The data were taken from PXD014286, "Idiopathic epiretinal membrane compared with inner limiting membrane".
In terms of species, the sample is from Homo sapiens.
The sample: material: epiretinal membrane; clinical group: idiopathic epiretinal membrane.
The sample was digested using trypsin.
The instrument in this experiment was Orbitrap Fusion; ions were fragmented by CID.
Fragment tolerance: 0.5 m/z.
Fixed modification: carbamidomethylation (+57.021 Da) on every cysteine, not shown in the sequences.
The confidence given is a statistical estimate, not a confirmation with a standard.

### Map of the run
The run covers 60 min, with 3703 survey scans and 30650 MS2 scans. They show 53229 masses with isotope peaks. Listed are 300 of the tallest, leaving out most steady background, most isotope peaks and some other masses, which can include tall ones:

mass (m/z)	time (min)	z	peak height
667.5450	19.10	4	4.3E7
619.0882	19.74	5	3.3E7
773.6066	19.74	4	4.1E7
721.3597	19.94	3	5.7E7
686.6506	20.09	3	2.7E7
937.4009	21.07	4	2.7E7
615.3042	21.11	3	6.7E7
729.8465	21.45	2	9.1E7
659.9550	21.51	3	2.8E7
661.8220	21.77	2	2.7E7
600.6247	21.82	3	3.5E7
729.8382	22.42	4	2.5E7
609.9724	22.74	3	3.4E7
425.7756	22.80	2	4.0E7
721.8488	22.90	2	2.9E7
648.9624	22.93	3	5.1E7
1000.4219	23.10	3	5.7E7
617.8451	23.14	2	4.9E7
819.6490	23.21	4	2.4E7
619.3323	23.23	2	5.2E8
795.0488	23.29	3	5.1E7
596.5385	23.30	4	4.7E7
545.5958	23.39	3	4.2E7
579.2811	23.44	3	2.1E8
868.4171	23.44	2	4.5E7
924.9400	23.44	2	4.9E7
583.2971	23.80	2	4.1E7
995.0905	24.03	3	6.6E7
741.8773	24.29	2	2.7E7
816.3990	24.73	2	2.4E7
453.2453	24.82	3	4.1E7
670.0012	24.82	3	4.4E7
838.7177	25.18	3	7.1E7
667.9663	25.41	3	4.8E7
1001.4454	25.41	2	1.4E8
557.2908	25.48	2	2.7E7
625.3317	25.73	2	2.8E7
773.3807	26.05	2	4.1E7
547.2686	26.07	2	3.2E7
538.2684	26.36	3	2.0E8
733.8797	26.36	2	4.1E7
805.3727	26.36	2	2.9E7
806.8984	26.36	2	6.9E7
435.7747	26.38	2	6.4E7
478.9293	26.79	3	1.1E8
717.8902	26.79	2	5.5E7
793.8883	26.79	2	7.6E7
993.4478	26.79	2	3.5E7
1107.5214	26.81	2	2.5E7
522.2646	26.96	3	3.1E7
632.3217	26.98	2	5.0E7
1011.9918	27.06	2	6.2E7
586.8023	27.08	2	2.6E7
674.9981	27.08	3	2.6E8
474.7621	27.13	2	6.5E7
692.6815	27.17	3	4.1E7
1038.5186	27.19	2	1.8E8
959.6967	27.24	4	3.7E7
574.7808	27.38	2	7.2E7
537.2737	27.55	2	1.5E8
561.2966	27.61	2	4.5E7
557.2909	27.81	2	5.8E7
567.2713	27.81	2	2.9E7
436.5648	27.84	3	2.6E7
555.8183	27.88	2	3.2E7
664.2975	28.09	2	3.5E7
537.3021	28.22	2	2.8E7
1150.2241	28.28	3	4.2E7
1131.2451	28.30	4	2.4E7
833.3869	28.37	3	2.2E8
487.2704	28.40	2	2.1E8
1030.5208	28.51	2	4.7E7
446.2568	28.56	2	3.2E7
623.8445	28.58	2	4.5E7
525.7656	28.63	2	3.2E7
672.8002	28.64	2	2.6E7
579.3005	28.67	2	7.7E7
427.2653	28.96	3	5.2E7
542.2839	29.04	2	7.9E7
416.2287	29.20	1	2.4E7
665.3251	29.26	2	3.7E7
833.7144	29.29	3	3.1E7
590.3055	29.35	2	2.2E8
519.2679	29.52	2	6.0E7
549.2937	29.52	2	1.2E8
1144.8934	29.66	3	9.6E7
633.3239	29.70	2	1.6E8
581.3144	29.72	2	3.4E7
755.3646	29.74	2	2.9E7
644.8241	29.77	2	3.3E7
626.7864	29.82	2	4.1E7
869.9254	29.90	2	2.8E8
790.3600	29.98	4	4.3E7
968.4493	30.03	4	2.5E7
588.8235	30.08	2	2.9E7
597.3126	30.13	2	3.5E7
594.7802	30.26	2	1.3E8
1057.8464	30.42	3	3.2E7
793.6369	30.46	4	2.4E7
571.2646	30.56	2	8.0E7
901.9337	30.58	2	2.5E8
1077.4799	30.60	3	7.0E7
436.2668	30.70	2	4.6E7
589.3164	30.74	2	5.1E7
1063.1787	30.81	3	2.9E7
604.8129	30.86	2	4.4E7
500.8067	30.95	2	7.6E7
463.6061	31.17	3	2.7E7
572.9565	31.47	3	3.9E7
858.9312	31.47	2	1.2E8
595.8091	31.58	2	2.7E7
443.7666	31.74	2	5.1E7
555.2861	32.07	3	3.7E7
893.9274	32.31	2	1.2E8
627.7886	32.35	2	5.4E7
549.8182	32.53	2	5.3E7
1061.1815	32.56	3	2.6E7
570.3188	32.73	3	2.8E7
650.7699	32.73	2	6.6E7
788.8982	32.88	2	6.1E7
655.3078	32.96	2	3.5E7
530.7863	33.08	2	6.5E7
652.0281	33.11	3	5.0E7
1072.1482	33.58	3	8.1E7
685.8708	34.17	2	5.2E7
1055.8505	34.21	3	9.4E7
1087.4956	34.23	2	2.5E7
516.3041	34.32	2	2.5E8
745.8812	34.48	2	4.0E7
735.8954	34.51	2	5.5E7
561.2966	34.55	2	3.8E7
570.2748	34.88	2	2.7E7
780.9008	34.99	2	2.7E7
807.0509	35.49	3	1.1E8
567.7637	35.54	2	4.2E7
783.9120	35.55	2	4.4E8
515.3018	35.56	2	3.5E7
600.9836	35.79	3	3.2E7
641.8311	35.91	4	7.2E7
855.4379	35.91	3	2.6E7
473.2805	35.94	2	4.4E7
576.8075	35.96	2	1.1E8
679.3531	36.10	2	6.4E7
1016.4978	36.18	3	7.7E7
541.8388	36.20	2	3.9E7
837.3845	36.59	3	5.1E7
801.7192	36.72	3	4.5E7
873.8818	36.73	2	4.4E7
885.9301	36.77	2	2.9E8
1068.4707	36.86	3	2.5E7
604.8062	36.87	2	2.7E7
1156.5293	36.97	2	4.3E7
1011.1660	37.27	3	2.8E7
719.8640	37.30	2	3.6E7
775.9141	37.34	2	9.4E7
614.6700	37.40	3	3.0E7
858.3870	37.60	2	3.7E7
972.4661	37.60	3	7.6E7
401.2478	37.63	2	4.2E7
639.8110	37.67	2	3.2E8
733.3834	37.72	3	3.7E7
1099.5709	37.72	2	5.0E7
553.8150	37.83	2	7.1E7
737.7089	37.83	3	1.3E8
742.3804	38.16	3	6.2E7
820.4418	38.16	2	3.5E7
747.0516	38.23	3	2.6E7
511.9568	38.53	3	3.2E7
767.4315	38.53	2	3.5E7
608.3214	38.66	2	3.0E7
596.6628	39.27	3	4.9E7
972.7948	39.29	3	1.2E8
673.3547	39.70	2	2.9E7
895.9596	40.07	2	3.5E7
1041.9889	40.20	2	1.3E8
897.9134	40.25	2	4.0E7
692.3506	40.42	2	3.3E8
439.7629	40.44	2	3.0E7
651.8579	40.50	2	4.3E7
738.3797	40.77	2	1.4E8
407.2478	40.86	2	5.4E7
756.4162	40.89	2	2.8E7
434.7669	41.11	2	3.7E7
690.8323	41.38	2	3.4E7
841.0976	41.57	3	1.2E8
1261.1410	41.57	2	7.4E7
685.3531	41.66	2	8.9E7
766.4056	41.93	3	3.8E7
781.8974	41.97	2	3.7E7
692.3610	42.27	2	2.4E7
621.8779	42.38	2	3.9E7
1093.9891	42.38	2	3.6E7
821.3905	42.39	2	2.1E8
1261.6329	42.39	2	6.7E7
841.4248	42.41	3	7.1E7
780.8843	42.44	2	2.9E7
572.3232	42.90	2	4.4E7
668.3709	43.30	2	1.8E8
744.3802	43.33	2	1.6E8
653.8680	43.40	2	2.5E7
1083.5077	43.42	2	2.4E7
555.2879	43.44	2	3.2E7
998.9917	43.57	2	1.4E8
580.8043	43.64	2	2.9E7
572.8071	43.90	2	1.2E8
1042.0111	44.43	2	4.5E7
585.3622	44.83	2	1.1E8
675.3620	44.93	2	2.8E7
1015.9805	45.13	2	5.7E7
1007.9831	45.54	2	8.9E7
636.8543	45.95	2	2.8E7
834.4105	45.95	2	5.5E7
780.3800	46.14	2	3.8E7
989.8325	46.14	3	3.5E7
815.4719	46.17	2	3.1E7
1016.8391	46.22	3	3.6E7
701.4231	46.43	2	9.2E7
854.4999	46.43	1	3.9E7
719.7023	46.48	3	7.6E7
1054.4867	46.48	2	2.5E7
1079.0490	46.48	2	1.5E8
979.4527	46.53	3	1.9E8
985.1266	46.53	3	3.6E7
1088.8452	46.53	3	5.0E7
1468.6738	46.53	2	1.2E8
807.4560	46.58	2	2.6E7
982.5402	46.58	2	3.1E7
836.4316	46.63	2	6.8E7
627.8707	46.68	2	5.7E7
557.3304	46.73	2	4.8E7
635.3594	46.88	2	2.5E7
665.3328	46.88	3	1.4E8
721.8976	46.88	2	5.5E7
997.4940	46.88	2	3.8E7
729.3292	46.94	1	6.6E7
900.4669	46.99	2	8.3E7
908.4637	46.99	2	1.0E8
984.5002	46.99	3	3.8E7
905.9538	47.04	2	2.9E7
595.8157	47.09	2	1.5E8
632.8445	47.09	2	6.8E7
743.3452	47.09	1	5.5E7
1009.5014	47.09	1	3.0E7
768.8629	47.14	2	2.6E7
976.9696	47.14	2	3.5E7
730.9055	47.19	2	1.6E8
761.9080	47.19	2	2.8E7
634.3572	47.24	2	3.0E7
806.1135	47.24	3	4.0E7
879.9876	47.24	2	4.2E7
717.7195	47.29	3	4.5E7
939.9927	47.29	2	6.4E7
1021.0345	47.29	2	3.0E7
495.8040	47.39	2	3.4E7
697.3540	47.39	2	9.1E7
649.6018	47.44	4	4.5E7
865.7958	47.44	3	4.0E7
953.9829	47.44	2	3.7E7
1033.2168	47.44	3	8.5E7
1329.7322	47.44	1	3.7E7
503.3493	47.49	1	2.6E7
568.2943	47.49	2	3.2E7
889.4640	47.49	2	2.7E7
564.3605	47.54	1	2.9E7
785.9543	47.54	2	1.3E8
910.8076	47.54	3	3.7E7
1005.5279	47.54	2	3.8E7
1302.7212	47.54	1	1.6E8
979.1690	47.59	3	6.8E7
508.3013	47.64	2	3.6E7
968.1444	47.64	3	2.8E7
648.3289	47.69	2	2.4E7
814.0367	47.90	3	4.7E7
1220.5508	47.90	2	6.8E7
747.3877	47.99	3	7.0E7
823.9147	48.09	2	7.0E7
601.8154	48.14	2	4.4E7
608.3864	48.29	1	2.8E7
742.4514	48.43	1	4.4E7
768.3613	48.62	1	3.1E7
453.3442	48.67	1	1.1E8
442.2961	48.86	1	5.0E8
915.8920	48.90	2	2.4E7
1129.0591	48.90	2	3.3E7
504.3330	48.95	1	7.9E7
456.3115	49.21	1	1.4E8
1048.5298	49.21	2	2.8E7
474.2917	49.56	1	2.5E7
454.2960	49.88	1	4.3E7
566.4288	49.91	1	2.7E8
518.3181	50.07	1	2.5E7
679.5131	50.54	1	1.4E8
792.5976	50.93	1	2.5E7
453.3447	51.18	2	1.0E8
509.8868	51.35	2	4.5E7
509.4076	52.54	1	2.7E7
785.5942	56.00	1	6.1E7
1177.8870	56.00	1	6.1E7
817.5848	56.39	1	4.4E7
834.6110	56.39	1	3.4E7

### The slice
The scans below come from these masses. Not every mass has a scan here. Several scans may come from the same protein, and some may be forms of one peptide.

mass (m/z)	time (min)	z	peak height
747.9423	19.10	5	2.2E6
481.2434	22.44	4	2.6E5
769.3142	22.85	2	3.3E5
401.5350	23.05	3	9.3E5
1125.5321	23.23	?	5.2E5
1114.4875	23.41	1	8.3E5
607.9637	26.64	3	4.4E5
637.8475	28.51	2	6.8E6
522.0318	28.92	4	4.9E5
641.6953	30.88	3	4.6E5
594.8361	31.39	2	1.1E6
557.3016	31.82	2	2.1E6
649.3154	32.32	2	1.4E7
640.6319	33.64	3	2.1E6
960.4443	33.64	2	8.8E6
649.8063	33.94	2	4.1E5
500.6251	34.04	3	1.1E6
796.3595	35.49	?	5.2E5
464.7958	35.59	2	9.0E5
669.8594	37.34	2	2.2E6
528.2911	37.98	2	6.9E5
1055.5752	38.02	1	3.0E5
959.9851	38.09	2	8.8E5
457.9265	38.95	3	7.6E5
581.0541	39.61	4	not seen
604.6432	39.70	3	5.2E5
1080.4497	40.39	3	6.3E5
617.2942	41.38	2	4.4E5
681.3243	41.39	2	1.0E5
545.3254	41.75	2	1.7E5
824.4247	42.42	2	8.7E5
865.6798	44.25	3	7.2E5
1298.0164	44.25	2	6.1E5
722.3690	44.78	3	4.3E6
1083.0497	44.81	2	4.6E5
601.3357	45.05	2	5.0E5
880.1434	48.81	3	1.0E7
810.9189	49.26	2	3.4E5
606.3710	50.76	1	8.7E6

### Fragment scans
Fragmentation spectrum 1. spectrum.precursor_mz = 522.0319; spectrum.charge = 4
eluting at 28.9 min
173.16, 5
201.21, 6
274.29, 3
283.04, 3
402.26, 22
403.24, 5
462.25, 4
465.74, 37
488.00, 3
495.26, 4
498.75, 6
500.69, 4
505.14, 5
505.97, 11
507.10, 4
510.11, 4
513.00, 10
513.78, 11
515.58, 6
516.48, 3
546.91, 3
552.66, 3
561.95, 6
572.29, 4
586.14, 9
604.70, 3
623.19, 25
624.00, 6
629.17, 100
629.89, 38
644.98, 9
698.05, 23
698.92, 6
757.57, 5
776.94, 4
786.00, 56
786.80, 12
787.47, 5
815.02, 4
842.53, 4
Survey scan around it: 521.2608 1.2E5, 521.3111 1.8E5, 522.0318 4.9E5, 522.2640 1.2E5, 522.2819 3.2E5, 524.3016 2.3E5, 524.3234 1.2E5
Matches:
#1 SLEKPLECIKGEEGIQVR: very likely, 90%
From: Thrombospondin type-1 domain-containing protein 7A (THSD7A, Q9UPZ6)
Peak identities:
173.16,a2
201.21,b2
274.29,y2
402.26,y3
403.24,y3 M+1
515.58,y4
572.29,y5
586.14,y15^3
623.19,y16-H2O^3
644.98,y11^2
786.00,b14^2
842.53,b15^2

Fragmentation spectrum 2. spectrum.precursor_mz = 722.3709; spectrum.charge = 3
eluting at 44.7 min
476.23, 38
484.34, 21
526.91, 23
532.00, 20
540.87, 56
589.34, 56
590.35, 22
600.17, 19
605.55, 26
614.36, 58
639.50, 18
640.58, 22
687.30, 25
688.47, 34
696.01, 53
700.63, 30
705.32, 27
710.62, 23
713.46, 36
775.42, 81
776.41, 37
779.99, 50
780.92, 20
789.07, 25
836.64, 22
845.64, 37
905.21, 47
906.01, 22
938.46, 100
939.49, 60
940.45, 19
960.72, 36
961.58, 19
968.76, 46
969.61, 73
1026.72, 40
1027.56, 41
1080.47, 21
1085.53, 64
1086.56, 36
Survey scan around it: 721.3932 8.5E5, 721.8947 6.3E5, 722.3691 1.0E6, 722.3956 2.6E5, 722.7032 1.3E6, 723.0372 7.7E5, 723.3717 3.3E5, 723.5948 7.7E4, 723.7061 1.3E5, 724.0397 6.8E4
Matches:
#1 IDQSNSHANIFYSVLTIDK: near certain, 99%
From: Vascular endothelial growth factor receptor 1 (FLT1, P17948)
Peak identities:
476.23,y4
484.34,b9^2
540.87,b10^2
589.34,y5
590.35,y5 M+1
600.17,y10^2
614.36,b11^2
687.30,b12-NH3^2 or b12-H2O^2
688.47,y6
696.01,b12^2
775.42,y7
776.41,y7 M+1
789.07,b14^2
845.64,b15^2
905.21,y16^2
938.46,y8
939.49,y8 M+1
968.76,y17^2
1026.72,y18^2
1080.47,b10
1085.53,y9
1086.56,y9 M+1

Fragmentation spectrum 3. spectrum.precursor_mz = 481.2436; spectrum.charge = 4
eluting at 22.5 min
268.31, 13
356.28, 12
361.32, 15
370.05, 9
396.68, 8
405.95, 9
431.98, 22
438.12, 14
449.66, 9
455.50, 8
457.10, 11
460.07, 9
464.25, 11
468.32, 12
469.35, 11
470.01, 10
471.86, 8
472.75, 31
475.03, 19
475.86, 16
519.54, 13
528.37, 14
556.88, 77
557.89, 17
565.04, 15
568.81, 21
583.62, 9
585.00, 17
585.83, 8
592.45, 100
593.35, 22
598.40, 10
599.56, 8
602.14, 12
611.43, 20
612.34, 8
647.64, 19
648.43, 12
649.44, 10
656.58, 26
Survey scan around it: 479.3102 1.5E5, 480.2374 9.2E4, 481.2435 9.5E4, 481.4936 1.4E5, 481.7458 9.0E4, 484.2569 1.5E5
Matches:
#1 TQHIMQAGQTLHLQCR: near certain, 99%
From: Vascular endothelial growth factor receptor 1 (FLT1, P17948)
Peak identities:
528.37,y8^2
556.88,y9^2
592.45,y10^2
611.43,b5
612.34,b5 M+1
656.58,y11^2

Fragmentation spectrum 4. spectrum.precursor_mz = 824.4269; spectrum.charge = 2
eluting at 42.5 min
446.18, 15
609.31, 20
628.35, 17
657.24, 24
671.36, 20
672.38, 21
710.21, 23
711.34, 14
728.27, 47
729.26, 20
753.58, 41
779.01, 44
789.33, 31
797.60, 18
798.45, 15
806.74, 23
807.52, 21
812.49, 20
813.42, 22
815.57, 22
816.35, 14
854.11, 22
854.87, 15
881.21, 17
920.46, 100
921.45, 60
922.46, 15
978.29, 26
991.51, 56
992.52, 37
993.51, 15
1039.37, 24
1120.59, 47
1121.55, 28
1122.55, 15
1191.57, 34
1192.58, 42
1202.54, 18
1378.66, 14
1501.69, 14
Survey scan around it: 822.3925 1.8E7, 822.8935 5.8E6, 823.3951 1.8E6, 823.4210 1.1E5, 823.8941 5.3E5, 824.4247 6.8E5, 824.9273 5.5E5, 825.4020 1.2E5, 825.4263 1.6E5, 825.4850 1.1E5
Matches:
#1 AAQGEAEAPTLYLWK: near certain, 99%
From: Thrombospondin type-1 domain-containing protein 7A (THSD7A, Q9UPZ6)
Peak identities:
446.18,y3
609.31,y4
657.24,b7
710.21,b8-H2O
728.27,b8
729.26,b8 M+1
753.58,y13^2
789.33,y14^2
815.57,precursor-H2O^2
920.46,y7
921.45,y7 M+1
991.51,y8
992.52,y8 M+1
1039.37,b11
1120.59,y9
1121.55,y9 M+1
1191.57,y10
1202.54,b12
1501.69,b14

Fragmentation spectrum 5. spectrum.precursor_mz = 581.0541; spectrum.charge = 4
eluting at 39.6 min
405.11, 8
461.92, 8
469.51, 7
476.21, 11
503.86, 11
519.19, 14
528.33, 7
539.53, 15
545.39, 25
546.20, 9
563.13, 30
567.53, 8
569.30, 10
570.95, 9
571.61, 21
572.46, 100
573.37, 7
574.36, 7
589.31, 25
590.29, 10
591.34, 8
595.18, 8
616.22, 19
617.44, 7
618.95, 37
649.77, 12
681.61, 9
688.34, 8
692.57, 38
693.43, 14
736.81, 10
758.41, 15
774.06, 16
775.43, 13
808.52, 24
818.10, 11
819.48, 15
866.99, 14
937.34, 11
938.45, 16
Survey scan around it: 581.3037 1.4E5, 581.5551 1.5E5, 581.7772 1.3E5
Against scan 2, this peptide measures about 156.10 Da heavier. Shared peaks include that scan's y4, y5, y6 and y7. Moved by the same mass, divided by the ion's charge: that scan's b10^2 to 618.95 (b11^2 here), b12^2 to 774.06 (b13^2 here), b14^2 to 866.99 (b15^2 here).
Matches:
#1 RIDQSNSHANIFYSVLTIDK: very likely, 90%
From: Vascular endothelial growth factor receptor 1 (FLT1, P17948)
Peak identities:
476.21,y4
589.31,y5
590.29,y5 M+1
618.95,b11^2
688.34,y6
692.57,y12^2 or b12^2
758.41,y7-NH3
774.06,b13^2
775.43,y7
808.52,b14-H2O^2
866.99,b15^2
938.45,y8 or b8

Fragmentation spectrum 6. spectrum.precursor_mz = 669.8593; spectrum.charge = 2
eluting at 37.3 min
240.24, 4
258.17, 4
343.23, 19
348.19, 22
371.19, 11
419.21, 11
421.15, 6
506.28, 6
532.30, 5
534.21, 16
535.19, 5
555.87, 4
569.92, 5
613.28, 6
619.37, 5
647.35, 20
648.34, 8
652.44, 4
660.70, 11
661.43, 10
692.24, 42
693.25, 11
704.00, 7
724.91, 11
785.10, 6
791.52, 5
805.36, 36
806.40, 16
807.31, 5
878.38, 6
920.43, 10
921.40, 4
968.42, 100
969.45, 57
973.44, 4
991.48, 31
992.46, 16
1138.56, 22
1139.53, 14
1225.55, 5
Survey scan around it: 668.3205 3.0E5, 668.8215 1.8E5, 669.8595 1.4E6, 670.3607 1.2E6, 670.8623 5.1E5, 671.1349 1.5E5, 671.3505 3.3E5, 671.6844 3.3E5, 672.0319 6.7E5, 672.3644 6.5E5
Matches:
#1 ISGIYICIASNK: near certain, 99%
From: Vascular endothelial growth factor receptor 1 (FLT1, P17948)
Peak identities:
258.17,b3
343.23,a4
348.19,y3
371.19,b4
419.21,y4
506.28,a5
532.30,y5
534.21,b5
535.19,b5 M+1
569.92,y10^2
613.28,y11^2
619.37,a6
647.35,b6
648.34,b6 M+1
660.70,precursor-H2O^2
692.24,y6
693.25,y6 M+1
805.36,y7
806.40,y7 M+1
920.43,b8
921.40,b8 M+1
968.42,y8
969.45,y8 M+1
973.44,b9-H2O
991.48,b9
992.46,b9 M+1
1138.56,y10
1139.53,y10 M+1
1225.55,y11

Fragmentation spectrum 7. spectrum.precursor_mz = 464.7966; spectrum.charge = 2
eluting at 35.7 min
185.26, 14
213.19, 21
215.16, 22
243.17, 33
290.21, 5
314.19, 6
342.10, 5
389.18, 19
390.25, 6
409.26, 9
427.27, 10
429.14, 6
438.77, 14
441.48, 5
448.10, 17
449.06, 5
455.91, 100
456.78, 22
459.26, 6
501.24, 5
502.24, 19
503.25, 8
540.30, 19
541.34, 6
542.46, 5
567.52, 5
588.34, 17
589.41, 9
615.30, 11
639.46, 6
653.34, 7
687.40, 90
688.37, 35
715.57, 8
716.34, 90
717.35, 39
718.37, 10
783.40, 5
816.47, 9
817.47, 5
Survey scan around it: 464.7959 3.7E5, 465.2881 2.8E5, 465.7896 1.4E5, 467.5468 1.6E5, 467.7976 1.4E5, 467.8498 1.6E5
Matches:
#1 LVTLLVDR: near certain, 99%
From: UPF0450 protein C17orf58 (C17orf58, Q2M2W7)
Peak identities:
213.19,b2
290.21,y2
314.19,b3
389.18,y3
390.25,y3 M+1
409.26,b4-H2O
427.27,b4
455.91,precursor-H2O^2
502.24,y4
503.25,y4 M+1
540.30,b5
541.34,b5 M+1
615.30,y5
639.46,b6
716.34,y6
717.35,y6 M+1

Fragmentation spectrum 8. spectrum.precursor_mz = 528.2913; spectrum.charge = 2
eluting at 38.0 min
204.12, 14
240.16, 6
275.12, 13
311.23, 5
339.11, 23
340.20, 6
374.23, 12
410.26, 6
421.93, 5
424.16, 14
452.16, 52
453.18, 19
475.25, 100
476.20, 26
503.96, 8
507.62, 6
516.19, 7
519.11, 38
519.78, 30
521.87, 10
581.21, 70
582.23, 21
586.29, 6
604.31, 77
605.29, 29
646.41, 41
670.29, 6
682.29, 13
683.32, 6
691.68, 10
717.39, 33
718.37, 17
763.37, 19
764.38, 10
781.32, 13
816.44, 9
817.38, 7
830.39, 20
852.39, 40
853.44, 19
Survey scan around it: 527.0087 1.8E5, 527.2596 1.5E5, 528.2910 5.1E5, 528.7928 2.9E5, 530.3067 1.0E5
Matches:
#1 (-17.03)-QQVLETVAGK: near certain, 99%
From: Vascular endothelial growth factor receptor 1 (FLT1, P17948)
Peak identities:
204.12,y2
240.16,b2
275.12,y3
311.23,a3
339.11,b3
374.23,y4
424.16,a4
452.16,b4
453.18,b4 M+1
475.25,y5
476.20,y5 M+1
519.11,precursor-H2O^2
581.21,b5
582.23,b5 M+1
586.29,y6-H2O
604.31,y6
605.29,y6 M+1
682.29,b6
683.32,b6 M+1
717.39,y7
718.37,y7 M+1
763.37,b7-H2O
781.32,b7
816.44,y8
852.39,b8
853.44,b8 M+1

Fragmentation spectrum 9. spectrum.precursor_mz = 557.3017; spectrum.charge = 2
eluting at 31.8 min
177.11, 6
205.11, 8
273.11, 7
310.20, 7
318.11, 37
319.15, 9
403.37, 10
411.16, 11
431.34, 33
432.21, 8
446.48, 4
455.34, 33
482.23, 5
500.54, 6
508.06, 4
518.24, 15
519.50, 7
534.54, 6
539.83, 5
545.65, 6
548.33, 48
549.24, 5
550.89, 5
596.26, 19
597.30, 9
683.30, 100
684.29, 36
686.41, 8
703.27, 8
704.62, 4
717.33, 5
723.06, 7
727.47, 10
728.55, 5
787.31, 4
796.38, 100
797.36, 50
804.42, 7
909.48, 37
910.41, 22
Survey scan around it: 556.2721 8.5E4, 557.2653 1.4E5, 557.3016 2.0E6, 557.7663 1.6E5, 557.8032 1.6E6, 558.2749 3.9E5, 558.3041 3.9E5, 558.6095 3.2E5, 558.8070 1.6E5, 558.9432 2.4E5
Matches:
#1 GFIISNATYK: near certain, 99%
From: Vascular endothelial growth factor receptor 1 (FLT1, P17948)
Peak identities:
177.11,a2
205.11,b2
310.20,y2
318.11,b3
403.37,a4
411.16,y3
431.34,b4
432.21,b4 M+1
455.34,y8^2
482.23,y4
518.24,b5
548.33,precursor-H2O^2
596.26,y5
597.30,y5 M+1
683.30,y6
684.29,y6 M+1
686.41,b7-NH3
703.27,b7
787.31,b8-NH3
796.38,y7
797.36,y7 M+1
804.42,b8
909.48,y8
910.41,y8 M+1

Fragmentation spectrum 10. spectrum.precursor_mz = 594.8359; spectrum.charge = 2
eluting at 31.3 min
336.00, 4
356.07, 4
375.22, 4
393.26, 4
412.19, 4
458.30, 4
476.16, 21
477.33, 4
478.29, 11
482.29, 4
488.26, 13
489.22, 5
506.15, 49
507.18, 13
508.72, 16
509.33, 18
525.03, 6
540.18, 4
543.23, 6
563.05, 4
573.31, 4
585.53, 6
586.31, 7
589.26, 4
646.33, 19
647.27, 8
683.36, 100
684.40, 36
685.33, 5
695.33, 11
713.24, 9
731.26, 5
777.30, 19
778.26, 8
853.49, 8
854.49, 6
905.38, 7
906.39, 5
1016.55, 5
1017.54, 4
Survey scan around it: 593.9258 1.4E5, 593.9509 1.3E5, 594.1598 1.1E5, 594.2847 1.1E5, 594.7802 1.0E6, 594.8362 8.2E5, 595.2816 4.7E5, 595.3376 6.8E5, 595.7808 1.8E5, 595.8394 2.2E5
Matches:
#1 TAYGIPQPTIK: near certain, 99%
From: Vascular endothelial growth factor receptor 1 (FLT1, P17948)
Peak identities:
336.00,b3
375.22,b4-H2O
393.26,b4
458.30,y4
478.29,a5
488.26,b5-H2O
489.22,b5-H2O M+1
506.15,b5
507.18,b5 M+1
508.72,y9^2
683.36,y6
684.40,y6 M+1
713.24,b7-H2O
731.26,b7
853.49,y8
1016.55,y9
1017.54,y9 M+1

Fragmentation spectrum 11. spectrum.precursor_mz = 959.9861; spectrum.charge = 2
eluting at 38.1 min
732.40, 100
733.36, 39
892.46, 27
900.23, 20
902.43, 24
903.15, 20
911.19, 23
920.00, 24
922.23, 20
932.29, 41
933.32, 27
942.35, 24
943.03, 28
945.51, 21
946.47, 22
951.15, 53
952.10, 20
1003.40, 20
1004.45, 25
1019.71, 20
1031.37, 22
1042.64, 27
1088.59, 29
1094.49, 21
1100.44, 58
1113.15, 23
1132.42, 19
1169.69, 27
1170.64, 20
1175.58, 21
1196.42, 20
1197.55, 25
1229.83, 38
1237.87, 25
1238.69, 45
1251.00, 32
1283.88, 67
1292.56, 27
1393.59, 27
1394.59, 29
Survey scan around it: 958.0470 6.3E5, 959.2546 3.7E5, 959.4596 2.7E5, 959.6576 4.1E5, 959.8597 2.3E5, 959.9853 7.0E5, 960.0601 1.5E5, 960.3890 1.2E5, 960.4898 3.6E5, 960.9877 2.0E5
Matches:
#1 EIGLLTCEATVN(+0.98)GHLYK: long shot, 25%
From: Vascular endothelial growth factor receptor 1 (FLT1, P17948), if the peptide is right
Peak identities:
732.40,y6
733.36,y6 M+1
932.29,y8
933.32,y8 M+1
951.15,precursor-H2O^2
1003.40,y9
1088.59,b10
1132.42,y10
1169.69,b11-H2O
1170.64,b11-H2O M+1
1292.56,y11
1393.59,y12
1394.59,y12 M+1

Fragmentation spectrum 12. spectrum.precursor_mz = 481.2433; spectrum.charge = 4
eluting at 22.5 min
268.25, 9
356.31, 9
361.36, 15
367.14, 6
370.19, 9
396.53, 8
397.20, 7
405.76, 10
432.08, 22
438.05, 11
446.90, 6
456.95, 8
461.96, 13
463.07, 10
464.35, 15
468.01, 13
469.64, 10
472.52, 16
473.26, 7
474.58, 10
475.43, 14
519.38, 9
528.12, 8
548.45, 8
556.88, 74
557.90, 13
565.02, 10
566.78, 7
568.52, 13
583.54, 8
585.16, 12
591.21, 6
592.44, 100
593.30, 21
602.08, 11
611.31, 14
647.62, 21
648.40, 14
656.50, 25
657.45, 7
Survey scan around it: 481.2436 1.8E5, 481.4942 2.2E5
Same precursor as scan 3 and at about the same time. Recurring here: that scan's b5, y9^2, y10^2 and y11^2.
Matches:
#1 TQHIMQAGQTLHLQCR: near certain, 99%
From: Vascular endothelial growth factor receptor 1 (FLT1, P17948)
Peak identities:
367.14,b3
370.19,b6^2
405.76,b7^2
464.35,y7^2
556.88,y9^2
592.44,y10^2
611.31,b5
656.50,y11^2

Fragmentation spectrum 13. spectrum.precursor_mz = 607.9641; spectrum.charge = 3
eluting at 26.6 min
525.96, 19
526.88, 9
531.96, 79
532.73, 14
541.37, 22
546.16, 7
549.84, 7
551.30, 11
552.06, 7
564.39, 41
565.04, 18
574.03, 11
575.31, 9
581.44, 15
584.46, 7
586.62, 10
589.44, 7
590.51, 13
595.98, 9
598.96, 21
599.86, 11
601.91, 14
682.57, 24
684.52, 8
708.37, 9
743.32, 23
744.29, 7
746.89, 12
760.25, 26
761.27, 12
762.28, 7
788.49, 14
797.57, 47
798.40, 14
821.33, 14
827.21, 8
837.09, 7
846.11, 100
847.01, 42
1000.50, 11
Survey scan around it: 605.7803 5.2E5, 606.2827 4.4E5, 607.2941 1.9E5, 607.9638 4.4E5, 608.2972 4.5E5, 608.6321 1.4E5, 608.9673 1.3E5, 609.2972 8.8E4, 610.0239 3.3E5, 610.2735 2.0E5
Matches:
#1 MPTEGEDLKLSCTVNK: near certain, 99%
From: Vascular endothelial growth factor receptor 1 (FLT1, P17948)
Peak identities:
531.96,y9^2
564.39,y15^3
589.44,y10^2
682.57,y12^2
708.37,y6
746.89,y13^2
760.25,b7
761.27,b7 M+1
797.57,y14^2
821.33,y7
837.09,y15-H2O^2
846.11,y15^2

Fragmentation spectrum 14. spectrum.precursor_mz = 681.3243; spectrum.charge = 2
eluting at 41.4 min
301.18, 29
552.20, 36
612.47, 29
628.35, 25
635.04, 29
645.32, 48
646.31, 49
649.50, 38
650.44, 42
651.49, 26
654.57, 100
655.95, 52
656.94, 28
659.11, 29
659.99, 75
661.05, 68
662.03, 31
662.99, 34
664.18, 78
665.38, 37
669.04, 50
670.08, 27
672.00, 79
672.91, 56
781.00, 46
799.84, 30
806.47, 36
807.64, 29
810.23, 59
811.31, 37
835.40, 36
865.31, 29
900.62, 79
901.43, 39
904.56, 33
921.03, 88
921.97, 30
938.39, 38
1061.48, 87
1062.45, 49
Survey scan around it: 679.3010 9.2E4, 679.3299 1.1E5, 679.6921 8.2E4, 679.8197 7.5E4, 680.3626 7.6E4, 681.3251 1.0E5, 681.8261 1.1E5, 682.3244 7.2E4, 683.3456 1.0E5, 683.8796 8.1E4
Matches:
#1 FYLQGPEPEPGQ: toss-up, 60%
From: Laminin subunit alpha-5 (LAMA5, O15230), if the peptide is right
Peak identities:
301.18,y3
552.20,b4
672.00,precursor-H2O^2
810.23,y8
811.31,y8 M+1
835.40,b7
938.39,y9
1061.48,b9
1062.45,b9 M+1

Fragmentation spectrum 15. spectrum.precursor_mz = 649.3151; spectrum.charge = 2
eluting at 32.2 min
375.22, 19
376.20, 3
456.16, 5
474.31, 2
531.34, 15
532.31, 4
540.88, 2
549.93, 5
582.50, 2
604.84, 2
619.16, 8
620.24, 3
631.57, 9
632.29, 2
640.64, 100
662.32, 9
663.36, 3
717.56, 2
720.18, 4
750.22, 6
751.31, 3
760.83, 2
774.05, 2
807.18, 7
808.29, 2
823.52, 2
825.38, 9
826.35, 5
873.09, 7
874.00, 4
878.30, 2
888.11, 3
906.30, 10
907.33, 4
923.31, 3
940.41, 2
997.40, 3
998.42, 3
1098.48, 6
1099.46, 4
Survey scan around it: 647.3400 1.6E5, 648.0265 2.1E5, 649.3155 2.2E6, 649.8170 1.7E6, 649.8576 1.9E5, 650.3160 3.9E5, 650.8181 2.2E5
Matches:
#1 QATGDYMGVSLR: near certain, 99%
From: Laminin subunit alpha-5 (LAMA5, O15230)
Peak identities:
375.22,y3
376.20,y3 M+1
456.16,b5-NH3
474.31,y4
531.34,y5
532.31,y5 M+1
549.93,y10^2
619.16,b6-NH3
620.24,b6-NH3 M+1
640.64,precursor-H2O^2
662.32,y6
663.36,y6 M+1
750.22,b7-NH3
751.31,b7-NH3 M+1
807.18,b8-NH3
825.38,y7
826.35,y7 M+1
906.30,b9-NH3
907.33,b9-NH3 M+1
923.31,b9
940.41,y8
997.40,y9
1098.48,y10
1099.46,y10 M+1

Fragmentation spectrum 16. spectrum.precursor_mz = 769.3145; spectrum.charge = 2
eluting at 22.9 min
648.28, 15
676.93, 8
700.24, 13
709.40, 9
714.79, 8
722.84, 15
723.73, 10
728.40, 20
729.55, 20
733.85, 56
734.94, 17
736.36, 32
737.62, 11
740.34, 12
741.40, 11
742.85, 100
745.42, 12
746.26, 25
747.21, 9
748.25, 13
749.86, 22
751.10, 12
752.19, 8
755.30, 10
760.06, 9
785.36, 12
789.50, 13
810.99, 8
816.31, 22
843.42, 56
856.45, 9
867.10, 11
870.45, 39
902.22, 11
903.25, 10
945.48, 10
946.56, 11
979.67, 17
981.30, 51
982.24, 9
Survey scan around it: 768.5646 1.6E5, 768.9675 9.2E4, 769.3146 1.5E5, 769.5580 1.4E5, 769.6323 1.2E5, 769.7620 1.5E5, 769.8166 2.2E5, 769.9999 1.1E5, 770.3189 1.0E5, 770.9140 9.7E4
Matches:
#1 CMGDECGPGGIQTR: toss-up, 60%
From: Thrombospondin type-1 domain-containing protein 7A (THSD7A, Q9UPZ6), if the peptide is right
Peak identities:
728.40,y7
785.36,y8
945.48,y9

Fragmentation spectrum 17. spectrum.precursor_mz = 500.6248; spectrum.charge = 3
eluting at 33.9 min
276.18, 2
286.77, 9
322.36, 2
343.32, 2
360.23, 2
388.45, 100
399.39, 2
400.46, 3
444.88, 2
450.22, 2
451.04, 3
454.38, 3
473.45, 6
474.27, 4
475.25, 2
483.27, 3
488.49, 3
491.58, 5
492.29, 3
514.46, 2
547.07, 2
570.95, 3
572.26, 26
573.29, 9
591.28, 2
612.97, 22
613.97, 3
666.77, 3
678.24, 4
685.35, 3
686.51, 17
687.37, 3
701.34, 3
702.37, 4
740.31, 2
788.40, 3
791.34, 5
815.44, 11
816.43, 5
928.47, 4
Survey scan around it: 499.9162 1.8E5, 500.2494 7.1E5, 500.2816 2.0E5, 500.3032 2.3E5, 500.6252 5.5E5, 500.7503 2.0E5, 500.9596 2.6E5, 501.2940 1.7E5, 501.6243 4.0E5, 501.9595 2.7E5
Matches:
#1 KFPLDTLIPDGKR: near certain, 99%
From: Vascular endothelial growth factor receptor 1 (FLT1, P17948)
Peak identities:
276.18,b2
286.77,y5^2
360.23,y3
450.22,y8^2
570.95,b10^2
572.26,y5
573.29,y5 M+1
612.97,y11^2
685.35,y6
686.51,y12^2
702.37,b6
815.44,b7
816.43,b7 M+1
928.47,b8

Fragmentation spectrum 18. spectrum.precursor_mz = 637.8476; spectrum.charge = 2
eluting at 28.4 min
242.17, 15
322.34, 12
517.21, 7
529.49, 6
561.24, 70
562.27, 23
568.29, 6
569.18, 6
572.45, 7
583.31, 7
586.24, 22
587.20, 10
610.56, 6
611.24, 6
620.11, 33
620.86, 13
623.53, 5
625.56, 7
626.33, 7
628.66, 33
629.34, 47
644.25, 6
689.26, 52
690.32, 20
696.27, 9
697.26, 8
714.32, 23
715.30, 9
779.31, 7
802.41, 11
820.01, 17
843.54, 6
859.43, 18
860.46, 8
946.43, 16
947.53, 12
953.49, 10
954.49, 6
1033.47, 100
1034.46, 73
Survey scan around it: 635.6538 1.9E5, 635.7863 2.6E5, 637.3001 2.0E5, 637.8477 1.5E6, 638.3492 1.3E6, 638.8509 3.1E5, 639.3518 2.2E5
Matches:
#1 LQSSGIQPAAFR: near certain, 99%
From: Opticin (OPTC, Q9UBM4)
Peak identities:
242.17,b2
517.21,y10^2
561.24,y5
562.27,y5 M+1
568.29,b6-H2O
586.24,b6
587.20,b6 M+1
628.66,precursor-H2O^2
689.26,y6
690.32,y6 M+1
696.27,b7-H2O
714.32,b7
715.30,b7 M+1
802.41,y7
859.43,y8
860.46,y8 M+1
946.43,y9
947.53,y9 M+1
953.49,b10
954.49,b10 M+1
1033.47,y10
1034.46,y10 M+1

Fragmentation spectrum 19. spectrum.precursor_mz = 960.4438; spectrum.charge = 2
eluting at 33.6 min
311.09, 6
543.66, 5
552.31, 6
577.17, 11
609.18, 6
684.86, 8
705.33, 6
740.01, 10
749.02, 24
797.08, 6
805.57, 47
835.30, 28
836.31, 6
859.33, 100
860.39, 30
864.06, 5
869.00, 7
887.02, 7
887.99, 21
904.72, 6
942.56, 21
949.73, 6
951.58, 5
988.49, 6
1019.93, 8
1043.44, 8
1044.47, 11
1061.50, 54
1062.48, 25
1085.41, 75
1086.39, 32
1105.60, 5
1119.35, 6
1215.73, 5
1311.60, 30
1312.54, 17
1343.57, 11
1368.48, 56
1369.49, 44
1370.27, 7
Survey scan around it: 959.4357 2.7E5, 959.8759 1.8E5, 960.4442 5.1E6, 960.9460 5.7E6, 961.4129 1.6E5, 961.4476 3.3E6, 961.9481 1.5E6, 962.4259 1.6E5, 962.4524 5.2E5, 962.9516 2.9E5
Matches:
#1 FYLQGPEPEPGQGTEDR: near certain, 99%
From: Laminin subunit alpha-5 (LAMA5, O15230)
Peak identities:
311.09,b2
543.66,y10^2
552.31,b4
577.17,y5
609.18,b5
684.86,y13^2
705.33,y6
740.01,y14-H2O^2
749.02,y14^2
805.57,y15^2
835.30,b7
836.31,b7 M+1
859.33,y8
860.39,y8 M+1
887.02,y16^2
951.58,precursor-H2O^2
988.49,y9
1043.44,b9-H2O
1044.47,b9-NH3
1061.50,b9
1062.48,b9 M+1
1085.41,y10
1086.39,y10 M+1
1311.60,y12
1312.54,y12 M+1
1343.57,b12
1368.48,y13
1369.49,y13 M+1

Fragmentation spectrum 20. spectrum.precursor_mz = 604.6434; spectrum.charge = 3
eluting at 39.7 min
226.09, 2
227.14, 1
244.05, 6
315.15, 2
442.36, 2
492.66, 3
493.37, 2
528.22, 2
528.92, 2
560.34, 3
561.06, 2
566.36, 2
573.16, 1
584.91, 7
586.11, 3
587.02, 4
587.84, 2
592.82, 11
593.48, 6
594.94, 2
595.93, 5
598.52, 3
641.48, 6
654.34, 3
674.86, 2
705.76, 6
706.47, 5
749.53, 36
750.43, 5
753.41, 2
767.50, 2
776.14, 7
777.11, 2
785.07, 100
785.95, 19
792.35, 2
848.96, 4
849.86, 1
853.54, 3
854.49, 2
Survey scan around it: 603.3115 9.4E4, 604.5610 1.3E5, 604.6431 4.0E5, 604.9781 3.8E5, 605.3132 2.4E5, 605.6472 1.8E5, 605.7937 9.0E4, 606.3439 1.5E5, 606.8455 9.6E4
Matches:
#1 DQASQ(+0.98)LLAGTEATLGHAK: very likely, 85%
From: Laminin subunit alpha-5 (LAMA5, O15230)
Peak identities:
244.05,b2
315.15,b3
528.22,y11^2
641.48,y13^2
749.53,y15^2
785.07,y16^2
848.96,y17^2

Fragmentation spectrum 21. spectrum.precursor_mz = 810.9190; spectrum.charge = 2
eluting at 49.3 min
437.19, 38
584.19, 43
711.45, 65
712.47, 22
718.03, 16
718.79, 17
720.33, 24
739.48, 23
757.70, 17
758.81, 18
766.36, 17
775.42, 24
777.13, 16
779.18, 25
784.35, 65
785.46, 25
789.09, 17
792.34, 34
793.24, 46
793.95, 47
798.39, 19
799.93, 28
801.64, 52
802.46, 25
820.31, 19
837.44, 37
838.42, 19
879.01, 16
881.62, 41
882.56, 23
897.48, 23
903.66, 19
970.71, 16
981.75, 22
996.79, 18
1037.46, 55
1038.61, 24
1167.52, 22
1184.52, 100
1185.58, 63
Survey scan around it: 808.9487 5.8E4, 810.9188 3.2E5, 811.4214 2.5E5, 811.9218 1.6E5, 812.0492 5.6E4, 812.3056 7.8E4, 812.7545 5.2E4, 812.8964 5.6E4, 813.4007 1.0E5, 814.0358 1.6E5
Matches:
#1 LDGNPINLSLFPSAY: very likely, 90%
From: Opticin (OPTC, Q9UBM4)
Peak identities:
437.19,y4
584.19,y5
766.36,y7-H2O
784.35,y7
785.46,y7 M+1
801.64,precursor-H2O^2
820.31,b8-NH3
837.44,b8
838.42,b8 M+1
897.48,y8
1037.46,b10
1038.61,b10 M+1
1167.52,b11-NH3
1184.52,b11
1185.58,b11 M+1

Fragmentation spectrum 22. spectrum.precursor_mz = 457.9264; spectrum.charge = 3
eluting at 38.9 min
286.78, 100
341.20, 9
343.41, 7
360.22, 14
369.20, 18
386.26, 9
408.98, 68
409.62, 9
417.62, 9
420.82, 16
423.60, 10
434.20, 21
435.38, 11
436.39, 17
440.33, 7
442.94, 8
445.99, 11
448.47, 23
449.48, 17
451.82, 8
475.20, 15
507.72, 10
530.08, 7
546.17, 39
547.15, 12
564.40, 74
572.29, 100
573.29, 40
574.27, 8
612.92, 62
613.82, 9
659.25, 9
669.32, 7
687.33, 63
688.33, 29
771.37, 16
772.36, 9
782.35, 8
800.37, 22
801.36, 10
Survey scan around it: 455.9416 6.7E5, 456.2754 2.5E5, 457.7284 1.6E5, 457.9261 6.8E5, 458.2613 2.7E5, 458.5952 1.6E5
Relative to scan 17, the neutral mass is about 128.10 Da lighter. Shared peaks include scan 17's y3, y5, y5^2 and y11^2. Shifted by that mass: that scan's b7 to 687.33 (b6 here), b8 to 800.37 (b7 here).
Matches:
#1 FPLDTLIPDGKR: near certain, 99%
From: Vascular endothelial growth factor receptor 1 (FLT1, P17948)
Peak identities:
286.78,y5^2
343.41,y6^2
360.22,y3
408.98,y11^3
440.33,b8-H2O^2
475.20,y4
507.72,y9^2
564.40,y10^2
572.29,y5
573.29,y5 M+1
612.92,y11^2
669.32,b6-H2O
687.33,b6
688.33,b6 M+1
800.37,b7
801.36,b7 M+1

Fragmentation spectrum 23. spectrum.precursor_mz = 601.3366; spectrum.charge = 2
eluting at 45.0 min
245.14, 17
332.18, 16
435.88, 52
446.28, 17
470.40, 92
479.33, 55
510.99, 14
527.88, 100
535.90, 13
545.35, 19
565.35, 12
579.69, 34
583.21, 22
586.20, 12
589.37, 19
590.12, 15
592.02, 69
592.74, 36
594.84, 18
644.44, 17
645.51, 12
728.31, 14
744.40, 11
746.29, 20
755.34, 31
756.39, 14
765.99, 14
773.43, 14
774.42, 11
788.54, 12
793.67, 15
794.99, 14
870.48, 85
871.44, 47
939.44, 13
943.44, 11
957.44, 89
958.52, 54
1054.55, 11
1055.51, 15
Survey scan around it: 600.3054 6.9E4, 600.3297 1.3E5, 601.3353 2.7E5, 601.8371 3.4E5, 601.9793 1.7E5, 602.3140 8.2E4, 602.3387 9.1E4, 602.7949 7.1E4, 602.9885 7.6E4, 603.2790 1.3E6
Matches:
#1 FPSPEVVWLK: near certain, 99%
From: Vascular endothelial growth factor receptor 1 (FLT1, P17948)
Peak identities:
245.14,b2
332.18,b3
435.88,y7^2
446.28,y3
479.33,y8^2
527.88,y9^2
545.35,y4
592.02,precursor-H2O^2
644.44,y5
773.43,y6
870.48,y7
871.44,y7 M+1
957.44,y8
958.52,y8 M+1
1054.55,y9
1055.51,b9

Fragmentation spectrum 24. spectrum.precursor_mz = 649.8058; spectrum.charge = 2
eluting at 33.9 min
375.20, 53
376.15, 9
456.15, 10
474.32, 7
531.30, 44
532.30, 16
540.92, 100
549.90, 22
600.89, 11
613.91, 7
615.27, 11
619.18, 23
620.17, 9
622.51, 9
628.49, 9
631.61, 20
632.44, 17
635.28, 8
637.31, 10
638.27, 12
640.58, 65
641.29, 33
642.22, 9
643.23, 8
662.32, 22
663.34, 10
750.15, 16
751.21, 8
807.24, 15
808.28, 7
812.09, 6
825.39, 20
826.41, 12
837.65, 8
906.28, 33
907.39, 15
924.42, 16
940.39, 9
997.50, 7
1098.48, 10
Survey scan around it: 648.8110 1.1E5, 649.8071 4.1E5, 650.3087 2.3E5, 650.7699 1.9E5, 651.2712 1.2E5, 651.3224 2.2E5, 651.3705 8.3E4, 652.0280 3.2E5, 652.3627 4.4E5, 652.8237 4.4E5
Against scan 15, this peptide measures about 0.98 Da heavier. The peaks in common include scan 15's y4, y5, y6, y7, y8, y9, y10 and y10^2.
Matches:
#1 Q(+0.98)ATGDYMGVSLR: near certain, 98%
From: Laminin subunit alpha-5 (LAMA5, O15230)
Peak identities:
375.20,y3
376.15,y3 M+1
456.15,b5-H2O
474.32,y4
531.30,y5
532.30,y5 M+1
540.92,y10-H2O^2
549.90,y10^2
619.18,b6-H2O
637.31,b6
640.58,precursor-H2O^2
662.32,y6
663.34,y6 M+1
750.15,b7-H2O
807.24,b8-H2O
825.39,y7
826.41,y7 M+1
906.28,b9-H2O
907.39,b9-H2O M+1
924.42,b9
940.39,y8
997.50,y9
1098.48,y10

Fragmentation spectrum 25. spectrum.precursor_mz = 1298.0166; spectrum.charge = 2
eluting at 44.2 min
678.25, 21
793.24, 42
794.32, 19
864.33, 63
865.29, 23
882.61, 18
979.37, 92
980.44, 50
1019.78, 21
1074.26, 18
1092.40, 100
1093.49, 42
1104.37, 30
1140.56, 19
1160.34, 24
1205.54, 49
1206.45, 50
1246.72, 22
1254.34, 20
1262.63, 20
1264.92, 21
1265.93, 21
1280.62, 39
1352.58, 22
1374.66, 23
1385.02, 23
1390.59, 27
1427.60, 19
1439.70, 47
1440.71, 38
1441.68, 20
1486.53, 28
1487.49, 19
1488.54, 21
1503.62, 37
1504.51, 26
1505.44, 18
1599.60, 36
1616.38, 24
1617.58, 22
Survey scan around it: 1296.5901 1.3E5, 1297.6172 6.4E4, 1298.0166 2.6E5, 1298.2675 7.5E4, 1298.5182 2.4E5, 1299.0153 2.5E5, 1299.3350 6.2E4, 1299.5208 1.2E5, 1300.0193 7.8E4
Matches:
#1 CDFCSNNEESFILDADSNMGNR: very likely, 90%
From: Vascular endothelial growth factor receptor 1 (FLT1, P17948)
Peak identities:
678.25,y6
793.24,y7
794.32,y7 M+1
864.33,y8
865.29,y8 M+1
979.37,y9
980.44,y9 M+1
1092.40,y10
1093.49,y10 M+1
1160.34,y20^2
1205.54,y11
1352.58,y12
1390.59,b11
1439.70,y13
1440.71,y13 M+1
1486.53,b12-NH3
1487.49,b12-NH3 M+1
1503.62,b12
1504.51,b12 M+1
1599.60,b13-NH3
1616.38,b13

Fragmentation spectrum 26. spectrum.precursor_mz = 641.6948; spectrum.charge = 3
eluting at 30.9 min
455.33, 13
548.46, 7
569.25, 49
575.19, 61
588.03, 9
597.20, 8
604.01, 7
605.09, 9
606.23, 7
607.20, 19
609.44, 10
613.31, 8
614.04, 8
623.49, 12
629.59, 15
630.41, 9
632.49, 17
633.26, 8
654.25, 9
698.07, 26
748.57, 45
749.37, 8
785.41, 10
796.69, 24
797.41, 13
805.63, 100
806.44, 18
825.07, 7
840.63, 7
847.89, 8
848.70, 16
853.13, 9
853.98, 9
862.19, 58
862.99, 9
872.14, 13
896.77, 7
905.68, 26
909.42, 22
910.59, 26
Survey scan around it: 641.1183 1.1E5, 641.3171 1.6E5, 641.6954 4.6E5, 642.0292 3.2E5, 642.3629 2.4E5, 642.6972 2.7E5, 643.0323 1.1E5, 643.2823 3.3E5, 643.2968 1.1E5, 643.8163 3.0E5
Matches:
#1 AKAGELKVVNGAAASQPPSK: very likely, 90%
From: Splicing factor 3B subunit 1 (SF3B1, O75533)
Peak identities:
613.31,y13^2
748.57,b16^2
785.41,y8
797.41,b8
862.19,y18^2

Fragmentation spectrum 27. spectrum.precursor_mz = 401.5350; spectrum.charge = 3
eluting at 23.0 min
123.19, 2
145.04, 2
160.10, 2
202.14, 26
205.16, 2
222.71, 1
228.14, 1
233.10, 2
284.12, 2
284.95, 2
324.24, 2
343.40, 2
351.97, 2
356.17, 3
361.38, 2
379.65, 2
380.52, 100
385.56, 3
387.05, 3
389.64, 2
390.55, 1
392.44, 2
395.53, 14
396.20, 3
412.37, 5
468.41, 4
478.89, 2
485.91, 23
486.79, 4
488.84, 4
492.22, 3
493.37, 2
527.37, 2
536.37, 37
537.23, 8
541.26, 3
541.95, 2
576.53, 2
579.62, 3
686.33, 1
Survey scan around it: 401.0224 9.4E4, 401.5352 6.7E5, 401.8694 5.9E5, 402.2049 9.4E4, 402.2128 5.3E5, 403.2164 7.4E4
Matches:
#1 MTFHGHGFLR: near certain, 99%
From: Laminin subunit alpha-5 (LAMA5, O15230)
Peak identities:
205.16,a2
356.17,b6^2
395.53,precursor-H2O^3
412.37,y7^2
485.91,y8^2
492.22,y4
536.37,y9^2

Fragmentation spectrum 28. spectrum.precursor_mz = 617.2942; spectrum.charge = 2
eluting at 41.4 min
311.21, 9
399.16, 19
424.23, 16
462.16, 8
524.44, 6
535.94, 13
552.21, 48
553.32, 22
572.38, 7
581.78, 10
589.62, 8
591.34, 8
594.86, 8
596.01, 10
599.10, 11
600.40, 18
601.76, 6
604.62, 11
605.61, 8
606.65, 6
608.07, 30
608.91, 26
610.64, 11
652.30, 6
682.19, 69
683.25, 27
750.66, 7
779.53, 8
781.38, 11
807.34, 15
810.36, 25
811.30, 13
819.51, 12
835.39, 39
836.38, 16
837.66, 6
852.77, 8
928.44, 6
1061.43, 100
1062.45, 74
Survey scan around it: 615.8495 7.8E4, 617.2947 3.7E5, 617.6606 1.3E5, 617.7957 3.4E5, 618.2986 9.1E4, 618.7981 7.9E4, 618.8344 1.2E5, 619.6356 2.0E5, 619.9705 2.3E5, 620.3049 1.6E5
Relative to scan 19, this peptide measures about 686.30 Da lighter. Recurring here: that scan's b2, b4, b7 and b9. Moved by the same mass: scan 19's y10 to 399.16 (y4 here), y13 to 682.19 (y7 here).
Matches:
#1 FYLQGPEPEPG: near certain, 99%
From: Laminin subunit alpha-5 (LAMA5, O15230)
Peak identities:
311.21,b2
399.16,y4
424.23,b3
552.21,b4
553.32,b4 M+1
591.34,b5-H2O
608.07,precursor-H2O^2
682.19,y7
683.25,y7 M+1
807.34,a7
810.36,y8
811.30,y8 M+1
835.39,b7
836.38,b7 M+1
1061.43,b9
1062.45,b9 M+1

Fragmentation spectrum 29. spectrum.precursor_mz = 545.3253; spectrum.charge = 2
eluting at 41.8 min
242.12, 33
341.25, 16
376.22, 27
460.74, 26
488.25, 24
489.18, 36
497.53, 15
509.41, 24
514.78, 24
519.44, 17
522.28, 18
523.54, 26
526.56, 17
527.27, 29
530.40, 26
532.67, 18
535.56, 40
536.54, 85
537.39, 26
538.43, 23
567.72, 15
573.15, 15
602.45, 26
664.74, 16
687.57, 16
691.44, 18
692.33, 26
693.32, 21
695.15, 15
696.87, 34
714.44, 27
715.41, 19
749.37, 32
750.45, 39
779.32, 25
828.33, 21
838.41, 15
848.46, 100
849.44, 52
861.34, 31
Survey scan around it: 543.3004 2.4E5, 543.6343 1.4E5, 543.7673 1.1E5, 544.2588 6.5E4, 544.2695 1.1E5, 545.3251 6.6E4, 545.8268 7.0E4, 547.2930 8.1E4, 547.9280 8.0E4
Matches:
#1 IQVFLLGGSR: near certain, 99%
From: Laminin subunit alpha-5 (LAMA5, O15230)
Peak identities:
242.12,b2
341.25,b3
376.22,y4
488.25,b4
489.18,y5
536.54,precursor-H2O^2
602.45,y6
714.44,b6
749.37,y7
828.33,b8
848.46,y8
849.44,y8 M+1

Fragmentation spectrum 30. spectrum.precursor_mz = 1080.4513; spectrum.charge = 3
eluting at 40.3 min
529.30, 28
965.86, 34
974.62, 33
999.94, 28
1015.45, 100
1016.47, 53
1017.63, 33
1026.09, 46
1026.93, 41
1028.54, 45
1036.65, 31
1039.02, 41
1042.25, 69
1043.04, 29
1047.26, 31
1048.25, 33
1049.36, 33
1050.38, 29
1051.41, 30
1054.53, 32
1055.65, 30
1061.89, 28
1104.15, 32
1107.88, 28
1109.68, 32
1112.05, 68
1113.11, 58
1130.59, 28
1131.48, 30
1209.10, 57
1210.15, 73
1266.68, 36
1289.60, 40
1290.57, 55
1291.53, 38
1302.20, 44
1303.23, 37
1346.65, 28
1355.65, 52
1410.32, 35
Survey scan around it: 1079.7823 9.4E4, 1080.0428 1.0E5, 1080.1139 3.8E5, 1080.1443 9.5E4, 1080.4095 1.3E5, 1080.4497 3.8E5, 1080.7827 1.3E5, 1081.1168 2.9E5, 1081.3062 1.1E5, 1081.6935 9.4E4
Matches:
#1 CMQNTADGPSEHVEDYLCDPEEMPLGSR at M+2: very likely, 90%
From: Thrombospondin type-1 domain-containing protein 7A (THSD7A, Q9UPZ6)
Peak identities:
529.30,y5
974.62,b17^2
1015.45,y9
1016.47,y9 M+1
1054.53,b18^2
1112.05,b19^2
1130.59,y10
1209.10,y21^2
1266.68,y22^2
1289.60,b22^2
1290.57,y11
1291.53,y11 M+1
1302.20,y23^2

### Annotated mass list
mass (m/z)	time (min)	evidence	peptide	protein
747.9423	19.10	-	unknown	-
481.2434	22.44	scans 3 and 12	TQHIMQAGQTLHLQCR	FLT1
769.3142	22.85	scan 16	CMGDECGPGGIQTR (uncertain)	THSD7A, if the peptide is right
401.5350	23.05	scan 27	MTFHGHGFLR	LAMA5
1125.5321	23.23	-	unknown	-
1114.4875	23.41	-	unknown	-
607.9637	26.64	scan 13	MPTEGEDLKLSCTVNK	FLT1
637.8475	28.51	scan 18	LQSSGIQPAAFR	OPTC
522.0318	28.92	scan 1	SLEKPLECIKGEEGIQVR	THSD7A
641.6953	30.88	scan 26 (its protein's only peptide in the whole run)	AKAGELKVVNGAAASQPPSK	SF3B1 (rests on one peptide)
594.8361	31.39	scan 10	TAYGIPQPTIK	FLT1
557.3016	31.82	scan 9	GFIISNATYK	FLT1
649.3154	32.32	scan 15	QATGDYMGVSLR	LAMA5
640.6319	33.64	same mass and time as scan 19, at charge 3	FYLQGPEPEPGQGTEDR	LAMA5
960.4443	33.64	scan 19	FYLQGPEPEPGQGTEDR	LAMA5
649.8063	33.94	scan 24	Q(+0.98)ATGDYMGVSLR	LAMA5
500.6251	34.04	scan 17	KFPLDTLIPDGKR	FLT1
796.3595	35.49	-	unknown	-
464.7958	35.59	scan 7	LVTLLVDR	C17orf58
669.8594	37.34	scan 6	ISGIYICIASNK	FLT1
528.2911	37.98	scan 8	(-17.03)-QQVLETVAGK	FLT1
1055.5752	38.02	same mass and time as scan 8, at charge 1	(-17.03)-QQVLETVAGK	FLT1
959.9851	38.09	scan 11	EIGLLTCEATVN(+0.98)GHLYK (only a guess)	FLT1, if the peptide is right
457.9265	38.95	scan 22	FPLDTLIPDGKR	FLT1
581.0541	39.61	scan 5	RIDQSNSHANIFYSVLTIDK	FLT1
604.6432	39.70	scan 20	DQASQ(+0.98)LLAGTEATLGHAK	LAMA5
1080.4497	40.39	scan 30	CMQNTADGPSEHVEDYLCDPEEMPLGSR at M+2	THSD7A
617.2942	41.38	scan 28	FYLQGPEPEPG	LAMA5
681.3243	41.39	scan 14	FYLQGPEPEPGQ (uncertain)	LAMA5, if the peptide is right
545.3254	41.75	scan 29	IQVFLLGGSR	LAMA5
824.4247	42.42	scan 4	AAQGEAEAPTLYLWK	THSD7A
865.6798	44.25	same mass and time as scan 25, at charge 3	CDFCSNNEESFILDADSNMGNR	FLT1
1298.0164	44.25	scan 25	CDFCSNNEESFILDADSNMGNR	FLT1
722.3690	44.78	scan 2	IDQSNSHANIFYSVLTIDK	FLT1
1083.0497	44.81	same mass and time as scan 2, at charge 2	IDQSNSHANIFYSVLTIDK	FLT1
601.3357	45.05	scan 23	FPSPEVVWLK	FLT1
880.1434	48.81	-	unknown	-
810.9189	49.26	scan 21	LDGNPINLSLFPSAY	OPTC
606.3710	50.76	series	probably an ethoxylated polymer, one of a series 44.026 Da apart in neutral mass	-

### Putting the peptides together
- Scans 1, 4 and 30: 3 peptides of Thrombospondin type-1 domain-containing protein 7A (THSD7A, Q9UPZ6). These scans cover residues 48-62, 139-156 and 1129-1156 of its 1657 residues. Scan 16 may belong here too.
- Scans 2, 3, 5, 6, 8, 9, 10, 12, 13, 17, 22, 23 and 25: 12 peptides of Vascular endothelial growth factor receptor 1 (FLT1, P17948). These scans cover residues 39-54, 171-183, 191-200, 281-300, 341-350, 362-371, 455-465, 480-501, 529-540 and 566-581 of its 1338 residues. Scan 11 may belong here too.
- Scans 15, 19, 20, 24, 27, 28 and 29: 6 peptides of Laminin subunit alpha-5 (LAMA5, O15230). These scans cover residues 2259-2276, 2764-2780, 2789-2800, 3027-3036 and 3125-3134 of its 3695 residues. Scan 14 may belong here too.
- Scans 18 and 21: 2 peptides of Opticin (OPTC, Q9UBM4). These scans cover residues 233-244 and 306-320 of its 332 residues.